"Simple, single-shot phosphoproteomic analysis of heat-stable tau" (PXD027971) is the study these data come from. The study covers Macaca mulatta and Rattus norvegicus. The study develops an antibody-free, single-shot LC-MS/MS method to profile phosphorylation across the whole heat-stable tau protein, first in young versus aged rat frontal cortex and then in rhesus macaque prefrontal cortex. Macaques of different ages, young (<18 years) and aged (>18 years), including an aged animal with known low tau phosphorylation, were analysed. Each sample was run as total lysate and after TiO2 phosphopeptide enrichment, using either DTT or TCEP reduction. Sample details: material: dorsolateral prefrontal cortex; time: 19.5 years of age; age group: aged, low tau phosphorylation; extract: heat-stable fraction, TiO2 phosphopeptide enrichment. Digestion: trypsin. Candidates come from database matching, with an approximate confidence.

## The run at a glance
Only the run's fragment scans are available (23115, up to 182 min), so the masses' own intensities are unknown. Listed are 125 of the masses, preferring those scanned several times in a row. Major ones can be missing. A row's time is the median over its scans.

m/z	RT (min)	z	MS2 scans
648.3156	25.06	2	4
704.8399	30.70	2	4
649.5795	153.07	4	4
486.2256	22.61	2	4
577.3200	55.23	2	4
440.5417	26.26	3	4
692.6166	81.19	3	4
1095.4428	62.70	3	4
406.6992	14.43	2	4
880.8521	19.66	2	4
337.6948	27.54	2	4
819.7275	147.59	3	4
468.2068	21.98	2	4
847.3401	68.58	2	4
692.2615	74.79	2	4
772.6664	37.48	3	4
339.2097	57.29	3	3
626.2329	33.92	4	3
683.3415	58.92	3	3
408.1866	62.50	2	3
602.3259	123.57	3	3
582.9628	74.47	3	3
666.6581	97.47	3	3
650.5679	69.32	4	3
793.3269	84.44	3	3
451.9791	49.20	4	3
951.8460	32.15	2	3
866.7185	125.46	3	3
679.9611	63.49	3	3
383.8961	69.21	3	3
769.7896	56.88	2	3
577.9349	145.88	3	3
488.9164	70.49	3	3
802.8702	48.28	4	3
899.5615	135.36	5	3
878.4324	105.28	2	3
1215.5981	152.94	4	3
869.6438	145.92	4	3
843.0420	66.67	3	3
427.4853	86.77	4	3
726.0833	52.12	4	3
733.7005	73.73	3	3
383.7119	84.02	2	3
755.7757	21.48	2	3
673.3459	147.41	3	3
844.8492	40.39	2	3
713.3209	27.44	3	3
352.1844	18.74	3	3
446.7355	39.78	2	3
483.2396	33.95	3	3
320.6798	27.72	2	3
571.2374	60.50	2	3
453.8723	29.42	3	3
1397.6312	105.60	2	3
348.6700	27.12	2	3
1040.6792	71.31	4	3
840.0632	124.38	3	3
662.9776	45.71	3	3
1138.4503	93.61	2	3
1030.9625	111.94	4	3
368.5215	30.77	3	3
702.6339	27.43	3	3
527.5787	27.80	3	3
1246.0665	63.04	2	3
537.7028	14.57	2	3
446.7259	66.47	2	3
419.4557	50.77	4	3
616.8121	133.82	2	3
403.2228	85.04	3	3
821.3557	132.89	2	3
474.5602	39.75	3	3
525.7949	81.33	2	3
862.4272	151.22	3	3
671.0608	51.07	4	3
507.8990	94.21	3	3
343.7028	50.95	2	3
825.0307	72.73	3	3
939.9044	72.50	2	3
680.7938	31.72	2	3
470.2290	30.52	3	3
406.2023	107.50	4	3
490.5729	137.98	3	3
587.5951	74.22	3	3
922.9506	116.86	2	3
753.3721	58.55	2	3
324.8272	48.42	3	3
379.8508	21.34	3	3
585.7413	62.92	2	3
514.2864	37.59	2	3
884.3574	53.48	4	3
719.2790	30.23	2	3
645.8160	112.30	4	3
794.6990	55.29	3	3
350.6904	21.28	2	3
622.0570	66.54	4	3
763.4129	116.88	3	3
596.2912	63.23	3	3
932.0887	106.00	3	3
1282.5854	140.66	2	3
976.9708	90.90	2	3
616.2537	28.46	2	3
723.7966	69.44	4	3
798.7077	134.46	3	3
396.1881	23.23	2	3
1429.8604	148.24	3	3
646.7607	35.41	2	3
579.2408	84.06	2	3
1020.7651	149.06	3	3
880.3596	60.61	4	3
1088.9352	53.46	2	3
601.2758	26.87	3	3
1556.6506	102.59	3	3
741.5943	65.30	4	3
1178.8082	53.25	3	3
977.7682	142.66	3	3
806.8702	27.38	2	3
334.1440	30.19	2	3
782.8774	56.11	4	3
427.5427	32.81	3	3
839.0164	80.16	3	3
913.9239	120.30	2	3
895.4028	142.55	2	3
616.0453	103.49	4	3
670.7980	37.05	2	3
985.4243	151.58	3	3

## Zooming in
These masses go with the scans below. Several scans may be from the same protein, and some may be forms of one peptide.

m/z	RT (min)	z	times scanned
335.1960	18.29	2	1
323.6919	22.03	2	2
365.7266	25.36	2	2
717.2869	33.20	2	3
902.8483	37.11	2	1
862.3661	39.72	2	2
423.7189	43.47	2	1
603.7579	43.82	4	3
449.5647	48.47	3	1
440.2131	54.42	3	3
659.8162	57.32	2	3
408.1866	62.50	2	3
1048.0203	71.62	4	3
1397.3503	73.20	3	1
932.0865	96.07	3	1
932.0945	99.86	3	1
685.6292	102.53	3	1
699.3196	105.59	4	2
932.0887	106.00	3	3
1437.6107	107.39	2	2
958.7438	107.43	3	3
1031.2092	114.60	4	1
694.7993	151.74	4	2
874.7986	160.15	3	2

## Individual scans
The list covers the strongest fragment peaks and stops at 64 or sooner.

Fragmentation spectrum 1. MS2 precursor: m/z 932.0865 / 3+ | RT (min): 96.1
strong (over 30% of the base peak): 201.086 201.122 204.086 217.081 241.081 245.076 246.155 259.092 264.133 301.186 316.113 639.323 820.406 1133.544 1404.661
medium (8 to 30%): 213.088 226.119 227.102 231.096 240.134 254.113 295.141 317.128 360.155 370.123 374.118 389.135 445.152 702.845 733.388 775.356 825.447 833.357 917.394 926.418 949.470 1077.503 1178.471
Leading candidate: AYSYVASSS(ph)PPLSPSSPSESPTFSPGK
Est. probability: 15%
Other candidates: AYSY(ph)VASSSPPLSPSSPSESPTFSPGK (15%); AYSYVASSSPPLS(ph)PSSPSESPTFSPGK (10%); AYS(ph)YVASSSPPLSPSSPSESPTFSPGK (5%); something else (55%)
Positional isomers that this scan does not fully resolve.
Source protein: Bassoon presynaptic cytomatrix protein (BSN, F7G7A7), if the peptide is right
Annotation for the first candidate:
y11	1133.544
y14	1404.661
y3	301.186
y8	820.406
y9	949.470
y7	733.388
p-NH3+++	926.418

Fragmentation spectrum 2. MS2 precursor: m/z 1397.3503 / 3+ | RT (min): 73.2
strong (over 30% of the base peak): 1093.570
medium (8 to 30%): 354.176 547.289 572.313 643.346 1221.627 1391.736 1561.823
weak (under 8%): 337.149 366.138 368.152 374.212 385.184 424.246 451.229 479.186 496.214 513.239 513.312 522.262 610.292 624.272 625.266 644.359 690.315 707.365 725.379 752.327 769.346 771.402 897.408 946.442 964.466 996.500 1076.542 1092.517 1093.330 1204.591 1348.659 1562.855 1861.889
Leading candidate: unidentified

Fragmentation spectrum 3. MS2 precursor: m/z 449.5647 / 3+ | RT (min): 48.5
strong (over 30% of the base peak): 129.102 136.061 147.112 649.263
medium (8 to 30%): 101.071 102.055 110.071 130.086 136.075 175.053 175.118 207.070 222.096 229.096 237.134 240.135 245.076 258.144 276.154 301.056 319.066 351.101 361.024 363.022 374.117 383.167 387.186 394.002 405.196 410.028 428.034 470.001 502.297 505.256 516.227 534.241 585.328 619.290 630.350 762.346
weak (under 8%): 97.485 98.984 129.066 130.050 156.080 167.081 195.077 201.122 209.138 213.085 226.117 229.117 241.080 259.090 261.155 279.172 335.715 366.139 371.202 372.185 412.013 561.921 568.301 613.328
Leading candidate: KKQAELDEEEK
Est. probability: 99%
Source protein: Bassoon presynaptic cytomatrix protein (BSN, F7G7A7) (or a close relative)
Annotation:
b2++	129.102
y5	649.263
y1	147.112
imm(E)	102.055
y6	762.346
y1-NH3	130.086
y2-H2O	258.144
y4	534.241
y3-H2O	387.186
y4-H2O	516.227
y2	276.154
imm(Q)	101.071
int(DEE)	374.117
y3	405.196
b5	585.328
b5-NH3	568.301

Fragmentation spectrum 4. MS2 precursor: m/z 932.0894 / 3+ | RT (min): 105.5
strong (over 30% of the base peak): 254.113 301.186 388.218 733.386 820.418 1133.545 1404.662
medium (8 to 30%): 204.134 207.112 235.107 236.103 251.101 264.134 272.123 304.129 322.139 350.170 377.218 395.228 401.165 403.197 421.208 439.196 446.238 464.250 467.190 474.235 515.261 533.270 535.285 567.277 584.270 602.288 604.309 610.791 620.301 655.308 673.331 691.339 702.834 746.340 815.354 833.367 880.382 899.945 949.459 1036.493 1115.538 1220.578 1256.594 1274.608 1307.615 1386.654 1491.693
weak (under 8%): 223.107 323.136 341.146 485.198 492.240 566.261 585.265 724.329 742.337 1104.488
Leading candidate: AYSYVASSS(ph)PPLSPSSPSESPTFSPGK
Est. probability: 80%
Other candidates: AYSYVASS(ph)SPPLSPSSPSESPTFSPGK (15%)
Positional isomers that this scan does not fully resolve.
Source protein: Bassoon presynaptic cytomatrix protein (BSN, F7G7A7)
Annotation for the first candidate:
y11	1133.545
y3	301.186
y14	1404.662
y7	733.386
y4	388.218
y8	820.418
int(SPS-H2O)	254.113
y11++	567.277
y12	1220.578
y10	1036.493
y18++	899.945
a2	207.112
b3	322.139
b2	235.107
b3-H2O	304.129
y14++	702.834
int(PPLS)	395.228
y15	1491.693
y13	1307.615
b4-H2O	467.190
y9	949.459
int(SYVA)	421.208
b5	584.270
y2	204.134
int(SYV)	350.170
int(SPS)	272.123
int(YS)	251.101
b6	655.308
y5	535.285
y14-H2O	1386.654
int(SPSE)	401.165
y11-H2O	1115.538
y12++	610.791
int(YS-CO)	223.107
b5-H2O	566.261
b7	742.337
b4	485.198
b7-H2O	724.329

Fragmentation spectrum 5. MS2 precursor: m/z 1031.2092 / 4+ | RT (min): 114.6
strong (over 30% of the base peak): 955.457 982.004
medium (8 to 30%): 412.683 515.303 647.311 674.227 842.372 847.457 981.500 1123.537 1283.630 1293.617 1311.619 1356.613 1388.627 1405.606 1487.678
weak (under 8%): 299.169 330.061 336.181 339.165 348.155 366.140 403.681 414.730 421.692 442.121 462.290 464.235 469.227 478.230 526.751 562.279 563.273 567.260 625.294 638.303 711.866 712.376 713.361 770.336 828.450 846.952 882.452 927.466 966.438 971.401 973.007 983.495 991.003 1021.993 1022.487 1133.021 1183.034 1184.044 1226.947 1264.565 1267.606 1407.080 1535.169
Leading candidate: SRGEHSSTLPASTPSYTSGTSPTSLSSLEEDSDSS(ph)PSRR via the M+1 peak
Est. probability: 65%
Other candidates: SRGEHSSTLPASTPSYTSGTSPTSLSSLEEDSDS(ph)SPSRR via the M+1 peak (15%); something else (20%)
Positional isomers that this scan does not fully resolve.
Source protein: Bassoon presynaptic cytomatrix protein (BSN, F7G7A7), if the peptide is right
Annotation for the first candidate:
b9	955.457
b13	1311.619
y26-H3PO4++	1356.613
b8-H2O++	412.683
b13-H2O	1293.617
b13-H2O++	647.311
y4	515.303
b8	842.372
a13	1283.630
y26++	1405.606
b11	1123.537
a9	927.466
b11++	562.279
y24-H3PO4++	1264.565
y29++	1535.169
b9++	478.230
y23-H3PO4++	1183.034
b8++	421.692
b9-H2O++	469.227
b10++	526.751
y8	971.401
y18-H3PO4++	966.438
b5	567.260
y6-H3PO4++	336.181
int(PSY)	348.155

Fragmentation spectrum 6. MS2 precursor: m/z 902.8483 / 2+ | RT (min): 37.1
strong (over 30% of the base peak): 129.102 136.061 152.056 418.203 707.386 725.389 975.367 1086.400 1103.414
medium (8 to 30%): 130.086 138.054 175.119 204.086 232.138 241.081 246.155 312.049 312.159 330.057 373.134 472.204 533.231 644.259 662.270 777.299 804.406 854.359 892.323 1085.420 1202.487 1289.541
Leading candidate: ITDSSVQT(ph)DDEDGEGR via the M+1 peak
Est. probability: 99%
Source protein: Bassoon presynaptic cytomatrix protein (BSN, F7G7A7)
Annotation:
y4	418.203
y9-H3PO4	975.367
y10-H3PO4	1103.414
y5	533.231
y7	777.299
y8	892.323
y6-H2O	644.259
y6	662.270
y2	232.138
y11-H3PO4	1202.487
y1	175.119
b3-H2O	312.159

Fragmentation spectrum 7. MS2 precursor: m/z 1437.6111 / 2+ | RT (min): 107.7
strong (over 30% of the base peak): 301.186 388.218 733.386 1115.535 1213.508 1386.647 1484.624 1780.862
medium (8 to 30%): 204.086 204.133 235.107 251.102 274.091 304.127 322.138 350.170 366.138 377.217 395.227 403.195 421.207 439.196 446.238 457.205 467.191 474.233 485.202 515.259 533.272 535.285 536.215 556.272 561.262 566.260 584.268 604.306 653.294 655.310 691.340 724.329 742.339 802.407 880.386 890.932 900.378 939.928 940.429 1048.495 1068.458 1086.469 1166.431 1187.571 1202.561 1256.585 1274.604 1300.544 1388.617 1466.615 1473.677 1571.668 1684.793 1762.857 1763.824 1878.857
Leading candidate: AYSYVASSS(ph)PPLSPSSPSES(ph)PTFSPGK
Est. probability: 80%
Other candidates: AYSYVASS(ph)SPPLSPSSPSES(ph)PTFSPGK (15%)
Positional isomers that this scan does not fully resolve.
Source protein: Bassoon presynaptic cytomatrix protein (BSN, F7G7A7)
Annotation for the first candidate:
y3	301.186
y4	388.218
y14-H3PO4	1386.647
y7	733.386
y14	1484.624
y18-H3PO4	1780.862
y11-H3PO4	1115.535
y11	1213.508
y15-H3PO4	1473.677
y18	1878.857
b5	584.268
y2	204.133
b4-H2O	467.191
b6	655.310
int(SYVA)	421.207
b7-H2O	724.329
b3	322.138
b7	742.339
b5-H2O	566.260
y12-H3PO4	1202.561
int(PPLS)	395.227
int(YS)	251.102
p-H3PO4++	1388.617
y18++ iso1	940.429
int(SYV)	350.170
y15	1571.668
b3-H2O	304.127
y14-H2O	1466.615
y5	535.285
y8-H3PO4	802.407
a5	556.272
b2	235.107
y18++	939.928
a4	457.205
b4	485.202
y18-H3PO4++	890.932
y12	1300.544
y8	900.378

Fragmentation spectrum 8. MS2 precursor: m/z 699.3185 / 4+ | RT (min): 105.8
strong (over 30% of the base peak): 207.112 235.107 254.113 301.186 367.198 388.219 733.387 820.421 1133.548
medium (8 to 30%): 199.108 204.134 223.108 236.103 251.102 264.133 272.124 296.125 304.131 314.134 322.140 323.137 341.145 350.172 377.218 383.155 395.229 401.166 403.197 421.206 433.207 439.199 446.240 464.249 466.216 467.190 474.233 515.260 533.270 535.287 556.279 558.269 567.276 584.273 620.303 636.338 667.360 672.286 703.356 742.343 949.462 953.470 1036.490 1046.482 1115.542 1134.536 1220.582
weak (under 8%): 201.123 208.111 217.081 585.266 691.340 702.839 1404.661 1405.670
Leading candidate: AYSYVASSS(ph)PPLSPSSPSESPTFSPGK
Est. probability: 60%
Other candidates: AYSYVASSSPPLS(ph)PSSPSESPTFSPGK (20%); AYSYVASS(ph)SPPLSPSSPSESPTFSPGK (15%)
Positional isomers that this scan does not fully resolve.
Source protein: Bassoon presynaptic cytomatrix protein (BSN, F7G7A7)
Annotation for the first candidate:
a2	207.112
y7	733.387
y3	301.186
y8	820.421
y4	388.219
y11	1133.548
b2	235.107
y7++	367.198
int(SPS-H2O)	254.113
y11++	567.276
y6	636.338
y9	949.462
int(YS-CO)	223.108
y10	1036.490
int(YS)	251.102
y5	535.287
int(SYV)	350.172
b3	322.140
int(SPSE)	401.166
b4-H2O	467.190
b3-H2O	304.131
int(SPS)	272.124
y2	204.134
int(PSE-H2O)	296.125
int(SPTF)	433.207
int(PSE)	314.134
int(SYVA)	421.206
int(PT)	199.108
y11-H2O	1115.542
b5	584.273
int(PPLS)	395.229
y11-H2O++	558.269
a5	556.279
y12	1220.582
b7	742.343
y14 iso1	1405.670
int(SE)	217.081
y14++	702.839
int(LS)	201.123
y14	1404.661

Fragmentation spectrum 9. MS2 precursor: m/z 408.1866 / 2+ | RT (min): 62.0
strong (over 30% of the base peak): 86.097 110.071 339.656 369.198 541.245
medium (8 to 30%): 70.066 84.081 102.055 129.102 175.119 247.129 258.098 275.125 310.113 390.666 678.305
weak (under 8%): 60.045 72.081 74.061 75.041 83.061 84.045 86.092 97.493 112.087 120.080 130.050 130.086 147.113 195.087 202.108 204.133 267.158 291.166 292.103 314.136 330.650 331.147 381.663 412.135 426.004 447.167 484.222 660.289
Leading candidate: HHGDHGR
Est. probability: 99%
Source protein: Bassoon presynaptic cytomatrix protein (BSN, F7G7A7)
Annotation:
imm(H)	110.071
y3	369.198
y5	541.245
y6++	339.656
b2	275.125
y6	678.305
y1	175.119
int(HGD)	310.113
a2	247.129
y4	484.222
imm(R-NH3)	112.087
y6-H2O++	330.650
b4	447.167
b3-H2O	314.136
int(HG)	195.087
y6-H2O	660.289

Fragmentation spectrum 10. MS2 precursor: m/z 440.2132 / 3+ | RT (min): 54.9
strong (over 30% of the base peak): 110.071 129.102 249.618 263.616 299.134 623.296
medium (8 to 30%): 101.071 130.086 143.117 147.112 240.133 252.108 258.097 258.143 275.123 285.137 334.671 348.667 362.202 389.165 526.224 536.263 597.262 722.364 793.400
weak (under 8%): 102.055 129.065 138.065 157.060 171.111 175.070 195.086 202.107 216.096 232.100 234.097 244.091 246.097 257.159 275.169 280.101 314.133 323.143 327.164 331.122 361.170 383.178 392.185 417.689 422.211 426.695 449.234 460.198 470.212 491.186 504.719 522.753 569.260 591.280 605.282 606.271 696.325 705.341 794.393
Leading candidate: HHGGHAVSSSSQK
Est. probability: 99%
Source protein: Bassoon presynaptic cytomatrix protein (BSN, F7G7A7)
Annotation:
imm(H)	110.071
b5++	263.616
y6	623.296
b6++	299.134
y1-H2O	129.102
b2	275.123
y7	722.364
b5	526.224
y1-NH3	130.086
y1	147.112
b4	389.165
y8	793.400
b7++	348.667
imm(Q)	101.071
y2-NH3	258.143
b6	597.262
y5	536.263
int(AV-CO)	143.117
int(HGG)	252.108
y3	362.202
y4	449.234
a4	361.170
b8++	392.185
b4++	195.086
y2	275.169
y12++	591.280
y11++	522.753
y2-H2O	257.159
y6-NH3	606.271
int(SS)	175.070
int(GGHA)	323.143
b8-H2O++	383.178
y6-H2O	605.282
b9-H2O++	426.695
b2++	138.065
int(SQ)	216.096
int(SS-H2O)	157.060
b7	696.325
b3-H2O	314.133
b10-H2O++	470.212
int(AV)	171.111
y7-NH3	705.341

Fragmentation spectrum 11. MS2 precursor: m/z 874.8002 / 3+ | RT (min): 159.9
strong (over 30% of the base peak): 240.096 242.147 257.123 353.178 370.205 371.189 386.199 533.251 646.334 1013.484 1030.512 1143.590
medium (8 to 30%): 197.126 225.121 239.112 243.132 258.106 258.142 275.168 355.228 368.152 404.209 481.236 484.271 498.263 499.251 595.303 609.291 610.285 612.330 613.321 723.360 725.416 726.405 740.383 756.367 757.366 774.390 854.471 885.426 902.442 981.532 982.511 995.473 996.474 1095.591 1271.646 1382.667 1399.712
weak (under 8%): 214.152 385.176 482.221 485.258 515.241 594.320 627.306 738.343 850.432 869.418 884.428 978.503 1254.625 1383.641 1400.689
Leading candidate: LQLEQIQQ(deam)LQQQLQQQLEEQK
Est. probability: 50%
Other candidates: LQLEQIQ(deam)QLQQQLQQQLEEQK (40%)
Positional isomers that this scan does not fully resolve.
Source protein: Bassoon presynaptic cytomatrix protein (BSN, F7G7A7)
Annotation for the first candidate:
b2	242.147
int(QLE-H2O)	353.178
y4	533.251
int(EQ-H2O)	240.096
y9	1143.590
int(QQ)	257.123
y8	1030.512
int(QIQ)	370.205
y5	646.334
y8-NH3	1013.484
y3-H2O	386.199
int(QLE)	371.189
y7	902.442
y7-NH3	885.426
b5	612.330
b3	355.228
b6	725.416
y6	774.390
b5-NH3	595.303
b2-NH3	225.121
int(LQQQ)	498.263
b8	982.511
int(EQ)	258.106
b4	484.271
int(LE)	243.132
y6-NH3	757.366
y3	404.209
y2-NH3	258.142
y10	1271.646
y2	275.168
b9	1095.591
y11-NH3	1382.667
y11	1399.712
y10-NH3	1254.625
a2	214.152
int(QQQ)	385.176
b5-H2O	594.320
y4-H2O	515.241

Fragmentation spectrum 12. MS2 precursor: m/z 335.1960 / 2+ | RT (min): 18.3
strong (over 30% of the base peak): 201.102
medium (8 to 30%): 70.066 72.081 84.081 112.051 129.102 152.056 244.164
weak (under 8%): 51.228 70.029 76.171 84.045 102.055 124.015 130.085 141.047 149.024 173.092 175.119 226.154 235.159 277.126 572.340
Leading candidate: no confident match

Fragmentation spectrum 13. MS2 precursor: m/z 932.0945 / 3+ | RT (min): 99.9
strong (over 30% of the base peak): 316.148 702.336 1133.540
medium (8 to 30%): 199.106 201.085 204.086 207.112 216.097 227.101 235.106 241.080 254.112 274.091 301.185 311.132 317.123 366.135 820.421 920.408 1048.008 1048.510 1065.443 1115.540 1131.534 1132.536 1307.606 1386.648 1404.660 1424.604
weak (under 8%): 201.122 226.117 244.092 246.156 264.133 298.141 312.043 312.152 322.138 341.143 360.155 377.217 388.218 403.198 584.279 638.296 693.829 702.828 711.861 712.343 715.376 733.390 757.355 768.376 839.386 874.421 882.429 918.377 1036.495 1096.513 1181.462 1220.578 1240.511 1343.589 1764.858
Leading candidate: AYSYVASSS(ph)PPLSPSSPSESPTFSPGK
Est. probability: 35%
Other candidates: AYSYVASSSPPLS(ph)PSSPSESPTFSPGK (30%); AYSYVASS(ph)SPPLSPSSPSESPTFSPGK (10%); AYSYVAS(ph)SSPPLSPSSPSESPTFSPGK (10%)
Positional isomers that this scan does not fully resolve.
Source protein: Bassoon presynaptic cytomatrix protein (BSN, F7G7A7)
Annotation for the first candidate:
y11	1133.540
y11-H2O	1115.540
y3	301.185
y14-H2O	1386.648
a2	207.112
y13	1307.606
b2	235.106
y14	1404.660
y8	820.421
b3	322.138
y10	1036.495
y12	1220.578
y7	733.390
y14++	702.828
y4	388.218
y7-H2O	715.376
y14-H2O++	693.829
b5	584.279

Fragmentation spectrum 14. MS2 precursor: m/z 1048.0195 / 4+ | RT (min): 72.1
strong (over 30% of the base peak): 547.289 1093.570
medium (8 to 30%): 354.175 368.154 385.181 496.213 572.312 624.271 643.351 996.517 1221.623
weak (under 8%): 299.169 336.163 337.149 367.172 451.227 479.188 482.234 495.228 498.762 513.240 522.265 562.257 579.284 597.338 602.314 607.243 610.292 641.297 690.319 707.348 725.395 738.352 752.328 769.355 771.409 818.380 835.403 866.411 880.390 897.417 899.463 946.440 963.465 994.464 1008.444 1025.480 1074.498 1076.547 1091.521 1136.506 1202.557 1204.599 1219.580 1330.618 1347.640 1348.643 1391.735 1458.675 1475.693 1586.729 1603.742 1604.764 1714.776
Leading candidate: QPQPQQQQQQQQQQQQQQQQQGLGLQPPQQAPTQAR
Est. probability: 99%
Source protein: Bassoon presynaptic cytomatrix protein (BSN, F7G7A7)
Annotation:
y10	1093.570
y10++	547.289
y5	572.312
y9	996.517
y11	1221.623
b3	354.175
y6	643.351
int(QQQ)	385.181
y13	1391.735
y9++	498.762
b3-NH3	337.149
b10	1219.580
b9	1091.521
int(QQQQ)	513.240
y7	771.409
b8	963.465
b6-NH3	690.319
int(PPQQA)	522.265
y11-NH3	1204.599
b6	707.348
b7-NH3	818.380
b11 iso1	1348.643
b11	1347.640
b4	451.227
b7	835.403
b9-NH3	1074.498
b10-NH3	1202.557
b12	1475.693
b11-NH3	1330.618
int(QPQQ)	482.234
y11-H2O++	602.314
int(PQQQQ)	610.292
int(PQQQQQ)	738.352
b8-NH3	946.440
b5	579.284
b5-NH3	562.257
y10-NH3	1076.547
b13	1603.742
b12-NH3	1458.675
y8	899.463
int(QGL)	299.169
b13-NH3	1586.729
b14-NH3	1714.776
b3-H2O	336.163

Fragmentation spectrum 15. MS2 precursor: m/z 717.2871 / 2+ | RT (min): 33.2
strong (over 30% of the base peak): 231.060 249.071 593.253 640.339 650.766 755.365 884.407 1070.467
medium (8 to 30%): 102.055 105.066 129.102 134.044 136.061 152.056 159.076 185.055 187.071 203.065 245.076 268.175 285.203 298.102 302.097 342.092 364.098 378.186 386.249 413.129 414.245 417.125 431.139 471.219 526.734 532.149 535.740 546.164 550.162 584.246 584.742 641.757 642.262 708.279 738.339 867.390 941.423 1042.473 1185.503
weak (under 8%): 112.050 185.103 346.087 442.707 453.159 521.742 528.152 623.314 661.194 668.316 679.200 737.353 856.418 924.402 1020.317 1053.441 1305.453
Leading candidate: KREPEDEGEDDD
Est. probability: 99%
Source protein: Acidic leucine-rich nuclear phosphoprotein 32 family member (EGK_17631, A0A8J8XQX6)
Annotation:
b6	755.365
b10++	593.253
y2-H2O	231.060
b11++	650.766
b7	884.407
b9	1070.467
b5	640.339
y2	249.071
b8	941.423
b3	414.245
b10	1185.503
int(EG)	187.071
p-H2O++	708.279
b9++	535.740
y1	134.044
imm(E)	102.055
int(ED)	245.076
int(DEG)	302.097
y3	364.098
b2	285.203
b2-NH3	268.175
b6++	378.186
int(GEDD)	417.125
y5-H2O	532.149
b6-NH3	738.339
b8++	471.219
b9-H2O++	526.734
b10-NH3++	584.742
y5	550.162
a3	386.249
b11-H2O++ iso1	642.262
int(EG-CO)	159.076
b11-H2O++	641.757
a9	1042.473
b7-NH3	867.390
b10-H2O++	584.246
int(EDEG)	431.139
b7++	442.707
y3-H2O	346.087
y6	679.200
y9	1020.317
b9-NH3	1053.441
b6-H2O	737.353
a7	856.418
b5-NH3	623.314
b8-NH3	924.402
y6-H2O	661.194

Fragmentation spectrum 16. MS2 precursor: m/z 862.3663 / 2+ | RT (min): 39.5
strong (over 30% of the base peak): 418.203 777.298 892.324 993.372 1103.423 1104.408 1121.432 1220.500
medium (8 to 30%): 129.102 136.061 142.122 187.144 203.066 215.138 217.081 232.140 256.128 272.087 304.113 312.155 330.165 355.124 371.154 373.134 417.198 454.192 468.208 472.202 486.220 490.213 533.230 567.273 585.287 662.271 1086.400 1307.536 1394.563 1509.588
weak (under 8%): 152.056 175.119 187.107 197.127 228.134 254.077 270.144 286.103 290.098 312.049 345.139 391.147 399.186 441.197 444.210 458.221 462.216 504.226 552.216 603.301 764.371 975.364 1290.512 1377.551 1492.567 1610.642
Leading candidate: ITDSSVQTDDEDGEGR
Est. probability: 99%
Source protein: Bassoon presynaptic cytomatrix protein (BSN, F7G7A7)
Annotation:
y9	993.372
y10	1121.432
y4	418.203
y10-NH3	1104.408
y11	1220.500
y8	892.324
y7	777.298
y10-H2O	1103.423
y12	1307.536
y6	662.271
a2	187.144
y14	1509.588
b2	215.138
y2	232.140
y13	1394.563
b3-H2O	312.155
y5	533.230
b5-H2O	486.220
int(DSS-H2O)	272.087
b3	330.165
b6-H2O	585.287
int(TDS)	304.113
b4	417.198
int(TD)	217.081
int(DS)	203.066
b2-H2O	197.127
int(TDS-H2O)	286.103
y15	1610.642
b5	504.226
y1	175.119
b4-H2O	399.186
y9-H2O	975.364
int(VQ)	228.134
int(TDSS)	391.147
y10-H2O++	552.216
int(VQTD)	444.210
y12-NH3	1290.512
b6	603.301
int(DSS)	290.098
int(QTD)	345.139
int(SV)	187.107

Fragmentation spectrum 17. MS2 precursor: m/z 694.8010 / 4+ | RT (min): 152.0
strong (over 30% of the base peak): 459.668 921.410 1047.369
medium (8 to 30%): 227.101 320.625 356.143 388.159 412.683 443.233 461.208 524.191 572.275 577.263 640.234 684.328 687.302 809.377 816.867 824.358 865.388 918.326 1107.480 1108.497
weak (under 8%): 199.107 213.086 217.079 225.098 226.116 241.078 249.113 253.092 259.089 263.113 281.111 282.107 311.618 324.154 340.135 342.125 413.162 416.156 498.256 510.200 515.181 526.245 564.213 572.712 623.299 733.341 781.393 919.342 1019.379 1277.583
Leading candidate: HSYHDYDEPPEEGLWPHDEGGPGR
Est. probability: 90%
Source protein: Bassoon presynaptic cytomatrix protein (BSN, F7G7A7)
Annotation:
y9	921.410
b7++	459.668
b8	1047.369
y6	572.275
b7	918.326
y9++	461.208
y16+++	577.263
y7	687.302
b5	640.234
int(EP)	227.101
y16++	865.388
y8++	412.683
b5++	320.625
y15++	816.867
b3	388.159
b8++	524.191
y10	1107.480
y5	443.233
int(PEE)	356.143
y8	824.358
int(EP-CO)	199.107
b9++	572.712
int(YHD)	416.156
b8-H2O++	515.181
b4++	263.113
int(EE)	259.089
int(PPEEGL)	623.299
y12	1277.583
int(PEEG)	413.162
int(EE-H2O)	241.078
int(EPP)	324.154
int(DEP)	342.125
int(HD)	253.092
a8	1019.379
int(PEEGL)	526.245
b2	225.098
b5-H2O++	311.618

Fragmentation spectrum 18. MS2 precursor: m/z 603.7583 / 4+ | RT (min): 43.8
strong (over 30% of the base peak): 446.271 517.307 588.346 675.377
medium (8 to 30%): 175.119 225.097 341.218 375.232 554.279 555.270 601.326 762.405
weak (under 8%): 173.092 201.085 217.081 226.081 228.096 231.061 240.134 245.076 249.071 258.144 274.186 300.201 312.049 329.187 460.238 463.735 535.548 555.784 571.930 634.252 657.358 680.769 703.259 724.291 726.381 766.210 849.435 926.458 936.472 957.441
Leading candidate: HSDS(ph)GSDSKHDATASSSSAAATVR
Est. probability: 40%
Other candidates: HSDSGS(ph)DSKHDATASSSSAAATVR (30%); HSDSGSDS(ph)KHDATASSSSAAATVR (15%); HSDSGSDSKHDAT(ph)ASSSSAAATVR (5%)
Positional isomers that this scan does not fully resolve.
Source protein: Bassoon presynaptic cytomatrix protein (BSN, F7G7A7)
Annotation for the first candidate:
y5	517.307
y4	446.271
y7	675.377
y6	588.346
y3	375.232
y1	175.119
y8	762.405
b2	225.097
y10	936.472
y2	274.186
y9	849.435
y7-H2O	657.358
y7-H2O++	329.187
b7	766.210
b13++	703.259
int(AT)	173.092

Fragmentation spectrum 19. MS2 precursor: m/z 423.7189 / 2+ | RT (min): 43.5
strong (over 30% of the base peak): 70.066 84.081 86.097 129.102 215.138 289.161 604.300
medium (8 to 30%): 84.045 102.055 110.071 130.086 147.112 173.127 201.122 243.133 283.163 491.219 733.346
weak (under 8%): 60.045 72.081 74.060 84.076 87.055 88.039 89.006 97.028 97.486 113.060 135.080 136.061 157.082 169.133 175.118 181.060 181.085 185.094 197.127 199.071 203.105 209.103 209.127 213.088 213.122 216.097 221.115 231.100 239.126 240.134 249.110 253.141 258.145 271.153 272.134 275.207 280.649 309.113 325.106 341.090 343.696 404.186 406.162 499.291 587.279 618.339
Leading candidate: LELSDNR
Est. probability: 95%
Source protein: Acidic leucine-rich nuclear phosphoprotein 32 family member (EGK_17631, A0A8J8XQX6)
Annotation:
imm(L/I)	86.097
a2	215.138
y5	604.300
y2	289.161
b2	243.133
imm(E)	102.055
int(LS)	201.122
imm(E-H2O)	84.045
y4	491.219
y6	733.346
int(LS-CO)	173.127
imm(S)	60.045
y1	175.118
imm(N)	87.055
y3	404.186
y2-NH3	272.134
y5-NH3	587.279
imm(D)	88.039

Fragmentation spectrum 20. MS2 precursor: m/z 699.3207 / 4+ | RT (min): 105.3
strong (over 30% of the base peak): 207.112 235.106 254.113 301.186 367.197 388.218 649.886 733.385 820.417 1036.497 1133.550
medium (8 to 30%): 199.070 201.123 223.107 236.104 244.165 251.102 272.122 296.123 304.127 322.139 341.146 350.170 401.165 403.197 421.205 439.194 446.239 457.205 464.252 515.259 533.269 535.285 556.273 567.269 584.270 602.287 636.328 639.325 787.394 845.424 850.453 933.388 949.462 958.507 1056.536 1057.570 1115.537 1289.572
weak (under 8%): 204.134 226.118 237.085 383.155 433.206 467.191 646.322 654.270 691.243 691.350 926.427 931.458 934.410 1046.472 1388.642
Leading candidate: AYSYVASSS(ph)PPLSPSSPSESPTFSPGK
Est. probability: 40%
Other candidates: AYSYVASSSPPLS(ph)PSSPSESPTFSPGK (15%); AYSYVAS(ph)SSPPLSPSSPSESPTFSPGK (15%); AYSYVASSSPPLSPSS(ph)PSESPTFSPGK (15%); something else (15%)
Positional isomers that this scan does not fully resolve.
Source protein: Bassoon presynaptic cytomatrix protein (BSN, F7G7A7)
Annotation for the first candidate:
y7	733.385
a2	207.112
y3	301.186
y8	820.417
y4	388.218
b2	235.106
y7++	367.197
y11	1133.550
int(SPS-H2O)	254.113
y10	1036.497
y6	636.328
int(YS-CO)	223.107
y11++	567.269
b3-H2O	304.127
b3	322.139
int(YS)	251.102
y5	535.285
int(SPSE)	401.165
a5	556.273
int(SYV)	350.170
int(SPS)	272.122
int(SYVA)	421.205
y9	949.462
int(LS)	201.123
y11-H2O	1115.537
b5	584.270
y9-H2O	931.458
b4-H2O	467.191
y2	204.134
int(SPTF)	433.206

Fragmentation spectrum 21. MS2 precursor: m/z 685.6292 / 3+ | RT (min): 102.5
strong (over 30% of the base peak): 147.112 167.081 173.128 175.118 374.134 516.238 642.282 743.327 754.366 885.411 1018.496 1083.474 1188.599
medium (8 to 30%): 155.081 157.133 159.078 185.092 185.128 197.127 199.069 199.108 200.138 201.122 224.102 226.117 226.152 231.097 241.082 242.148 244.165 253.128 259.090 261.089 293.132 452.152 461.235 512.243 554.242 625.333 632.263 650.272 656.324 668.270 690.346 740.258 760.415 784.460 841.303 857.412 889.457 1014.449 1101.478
Leading candidate: REPELEMESLTGS(ph)PEDR
Est. probability: 99%
Source protein: Bassoon presynaptic cytomatrix protein (BSN, F7G7A7)
Annotation:
b6	754.366
y7-H3PO4	743.327
y6-H3PO4	642.282
y1	175.118
y4	516.238
int(SL-CO)	173.128
b7	885.411
b9-H2O	1083.474
b5	625.333
b8	1014.449
y7	841.303
b9	1101.478
a7	857.412
y6	740.258
int(EM)	261.089
b4	512.243
y5-H3PO4++	293.132
int(SL)	201.122

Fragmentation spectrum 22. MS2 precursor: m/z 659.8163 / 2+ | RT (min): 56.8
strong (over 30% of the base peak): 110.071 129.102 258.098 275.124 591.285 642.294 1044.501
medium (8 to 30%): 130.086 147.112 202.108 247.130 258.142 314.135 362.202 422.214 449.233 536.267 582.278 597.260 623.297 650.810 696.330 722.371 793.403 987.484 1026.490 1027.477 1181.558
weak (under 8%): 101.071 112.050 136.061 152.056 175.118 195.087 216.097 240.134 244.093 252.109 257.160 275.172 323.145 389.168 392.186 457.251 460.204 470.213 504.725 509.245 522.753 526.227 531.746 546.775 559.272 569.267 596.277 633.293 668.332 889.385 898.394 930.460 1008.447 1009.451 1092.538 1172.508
The same neutral mass as scan 10, at another charge, but 2 min later. Recurring here: that scan's y3, y4, y5, y6, y7, y8, y11++ and y12++.
Leading candidate: HHGGHAVSSSSQK
Est. probability: 99%
Source protein: Bassoon presynaptic cytomatrix protein (BSN, F7G7A7)
Annotation:
b2	275.124
y11	1044.501
y12++	591.285
imm(H)	110.071
y1-H2O	129.102
y6	623.297
y1	147.112
b3-H2O	314.135
y8	793.403
y2-NH3	258.142
y10	987.484
a2	247.130
b7	696.330
b6	597.260
y7	722.371
y12	1181.558
p-H2O++	650.810
y1-NH3	130.086
y3	362.202
y11-NH3	1027.477
y11-H2O	1026.490
y12-H2O++	582.278
y4	449.233
y5	536.267
y9	930.460
imm(Q)	101.071
b4	389.168
y2-H2O	257.160
y2	275.172
y11++	522.753
int(HG)	195.087
b5	526.227
a6	569.267
b12	1172.508
int(GGHA)	323.145
int(HGG)	252.109
int(SQ)	216.097
a7	668.332
b10-H2O++	470.213
b8++	392.186

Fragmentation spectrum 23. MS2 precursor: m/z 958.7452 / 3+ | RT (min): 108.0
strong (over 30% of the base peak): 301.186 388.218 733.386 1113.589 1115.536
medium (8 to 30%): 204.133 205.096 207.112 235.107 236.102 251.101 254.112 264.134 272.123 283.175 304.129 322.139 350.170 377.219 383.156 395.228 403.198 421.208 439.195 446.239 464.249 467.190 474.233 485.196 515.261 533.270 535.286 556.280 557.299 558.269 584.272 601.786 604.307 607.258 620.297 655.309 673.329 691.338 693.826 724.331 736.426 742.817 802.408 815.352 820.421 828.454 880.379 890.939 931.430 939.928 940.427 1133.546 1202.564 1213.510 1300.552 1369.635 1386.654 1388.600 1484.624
Leading candidate: AYSYVASSS(ph)PPLSPSSPS(ph)ESPTFSPGK
Est. probability: 45%
Other candidates: AYSYVAS(ph)SSPPLSPSSPS(ph)ESPTFSPGK (15%); AYSYVASSS(ph)PPLSPSSPSES(ph)PTFSPGK (15%); AYSYVASS(ph)SPPLSPSSPS(ph)ESPTFSPGK (10%); something else (15%)
Positional isomers that this scan does not fully resolve.
Source protein: Bassoon presynaptic cytomatrix protein (BSN, F7G7A7)
Annotation for the first candidate:
y3	301.186
y4	388.218
y7	733.386
y11-H3PO4	1115.536
y11	1213.510
a2	207.112
b3-H2O	304.129
y14-H3PO4	1386.654
b3	322.139
y2	204.133
int(SPS-H2O)	254.112
b2	235.107
y14++	742.817
y14	1484.624
int(PPLS)	395.228
y12-H3PO4++	601.786
y18++ iso1	940.427
b4-H2O	467.190
y8	820.421
int(SYVA)	421.208
int(SYV)	350.170
y5	535.286
int(YS)	251.101
b5	584.272
y11++	607.258
y14-H3PO4++	693.826
y18++	939.928
y12-H3PO4	1202.564
y11-H3PO4++	558.269
y18-H3PO4++	890.939
b6	655.309
b7-H2O	724.331
y8-H2O	802.408
int(SPS)	272.123
y3-H2O	283.175
y12	1300.552

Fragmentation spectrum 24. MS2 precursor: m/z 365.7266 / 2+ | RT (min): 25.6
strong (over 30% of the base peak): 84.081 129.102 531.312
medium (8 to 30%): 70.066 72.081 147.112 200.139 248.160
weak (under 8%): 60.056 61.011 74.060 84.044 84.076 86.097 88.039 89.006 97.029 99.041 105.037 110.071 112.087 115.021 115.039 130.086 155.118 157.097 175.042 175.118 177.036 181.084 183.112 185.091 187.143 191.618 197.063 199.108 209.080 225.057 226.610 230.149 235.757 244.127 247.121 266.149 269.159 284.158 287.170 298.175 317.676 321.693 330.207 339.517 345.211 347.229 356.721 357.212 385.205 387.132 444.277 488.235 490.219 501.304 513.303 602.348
Leading candidate: AKSPVTK
Est. probability: 90%
Source protein: Neurofilament medium polypeptide (NEFM, F6XT64)
Annotation:
y1-H2O	129.102
imm(K-NH3)	84.081
y5	531.312
y2	248.160
imm(P)	70.066
y1	147.112
b2	200.139
imm(V)	72.081
y4	444.277
y1-NH3	130.086
y5-H2O	513.303
y6++	330.207
y2-H2O	230.149
b2-NH3	183.112
y6-NH3++	321.693
p-NH3++	357.212
b6-NH3++	284.158
imm(T)	74.060
int(SPVT)	385.205
b3	287.170
y3	347.229
b3-H2O	269.159
p-H2O++	356.721
int(PVT)	298.175

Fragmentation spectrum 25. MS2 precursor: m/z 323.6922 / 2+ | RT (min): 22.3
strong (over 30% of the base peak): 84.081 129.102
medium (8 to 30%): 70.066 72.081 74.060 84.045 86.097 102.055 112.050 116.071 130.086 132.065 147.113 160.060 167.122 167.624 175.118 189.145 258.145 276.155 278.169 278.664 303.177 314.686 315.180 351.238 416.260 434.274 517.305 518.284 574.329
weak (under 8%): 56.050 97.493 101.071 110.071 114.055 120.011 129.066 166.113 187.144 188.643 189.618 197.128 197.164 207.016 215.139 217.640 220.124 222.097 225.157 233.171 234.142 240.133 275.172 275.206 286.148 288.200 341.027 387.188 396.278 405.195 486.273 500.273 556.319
Leading candidate: no confident match

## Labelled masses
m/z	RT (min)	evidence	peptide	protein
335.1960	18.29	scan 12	unknown	-
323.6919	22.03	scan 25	unknown	-
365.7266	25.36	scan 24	AKSPVTK	NEFM
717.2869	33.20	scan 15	KREPEDEGEDDD	Acidic leucine-rich nuclear phosphoprotein 32 family member (A0A8J8XQX6)
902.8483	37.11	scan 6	ITDSSVQT(ph)DDEDGEGR via the M+1 peak	BSN
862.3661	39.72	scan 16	ITDSSVQTDDEDGEGR	BSN
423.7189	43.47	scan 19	LELSDNR	Acidic leucine-rich nuclear phosphoprotein 32 family member (A0A8J8XQX6)
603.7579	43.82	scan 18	HSDS(ph)GSDSKHDATASSSSAAATVR (site uncertain)	BSN
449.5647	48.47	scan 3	KKQAELDEEEK	BSN (or a close relative)
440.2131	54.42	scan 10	HHGGHAVSSSSQK	BSN
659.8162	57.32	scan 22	HHGGHAVSSSSQK	BSN
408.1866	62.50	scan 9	HHGDHGR	BSN
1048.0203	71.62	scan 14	QPQPQQQQQQQQQQQQQQQQQGLGLQPPQQAPTQAR	BSN
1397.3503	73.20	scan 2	unknown	-
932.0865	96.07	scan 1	AYSYVASSS(ph)PPLSPSSPSESPTFSPGK (only a guess)	BSN, if the peptide is right
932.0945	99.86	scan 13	AYSYVASSS(ph)PPLSPSSPSESPTFSPGK (site uncertain)	BSN
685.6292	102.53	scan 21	REPELEMESLTGS(ph)PEDR	BSN
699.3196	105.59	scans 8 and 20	AYSYVASSS(ph)PPLSPSSPSESPTFSPGK (site uncertain)	BSN
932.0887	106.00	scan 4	AYSYVASSS(ph)PPLSPSSPSESPTFSPGK (site uncertain)	BSN
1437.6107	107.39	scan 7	AYSYVASSS(ph)PPLSPSSPSES(ph)PTFSPGK (site uncertain)	BSN
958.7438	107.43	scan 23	AYSYVASSS(ph)PPLSPSSPS(ph)ESPTFSPGK (site uncertain)	BSN
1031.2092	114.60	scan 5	SRGEHSSTLPASTPSYTSGTSPTSLSSLEEDSDSS(ph)PSRR via the M+1 peak (uncertain)	BSN, if the peptide is right
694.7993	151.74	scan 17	HSYHDYDEPPEEGLWPHDEGGPGR	BSN
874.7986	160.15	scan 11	LQLEQIQQ(deam)LQQQLQQQLEEQK (site uncertain)	BSN

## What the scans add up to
- Scans 3, 4, 6, 7, 8, 9, 10, 11, 13, 14, 16, 17, 18, 20, 21, 22 and 23: 10 peptides of Bassoon presynaptic cytomatrix protein (BSN, F7G7A7). These scans cover residues 738-754, 1249-1275, 2232-2252, 2362-2377, 2418-2441, 2742-2752, 3380-3392, 3398-3421, 3430-3436 and 3559-3594 of its 3722 residues. 1 of the peptides could also come from a close relative. Scans 1 and 5 may belong here too.
- Scans 15 and 19: 2 peptides of Acidic leucine-rich nuclear phosphoprotein 32 family member (EGK_17631, A0A8J8XQX6). These scans cover residues 69-75 and 238-249 of its 249 residues.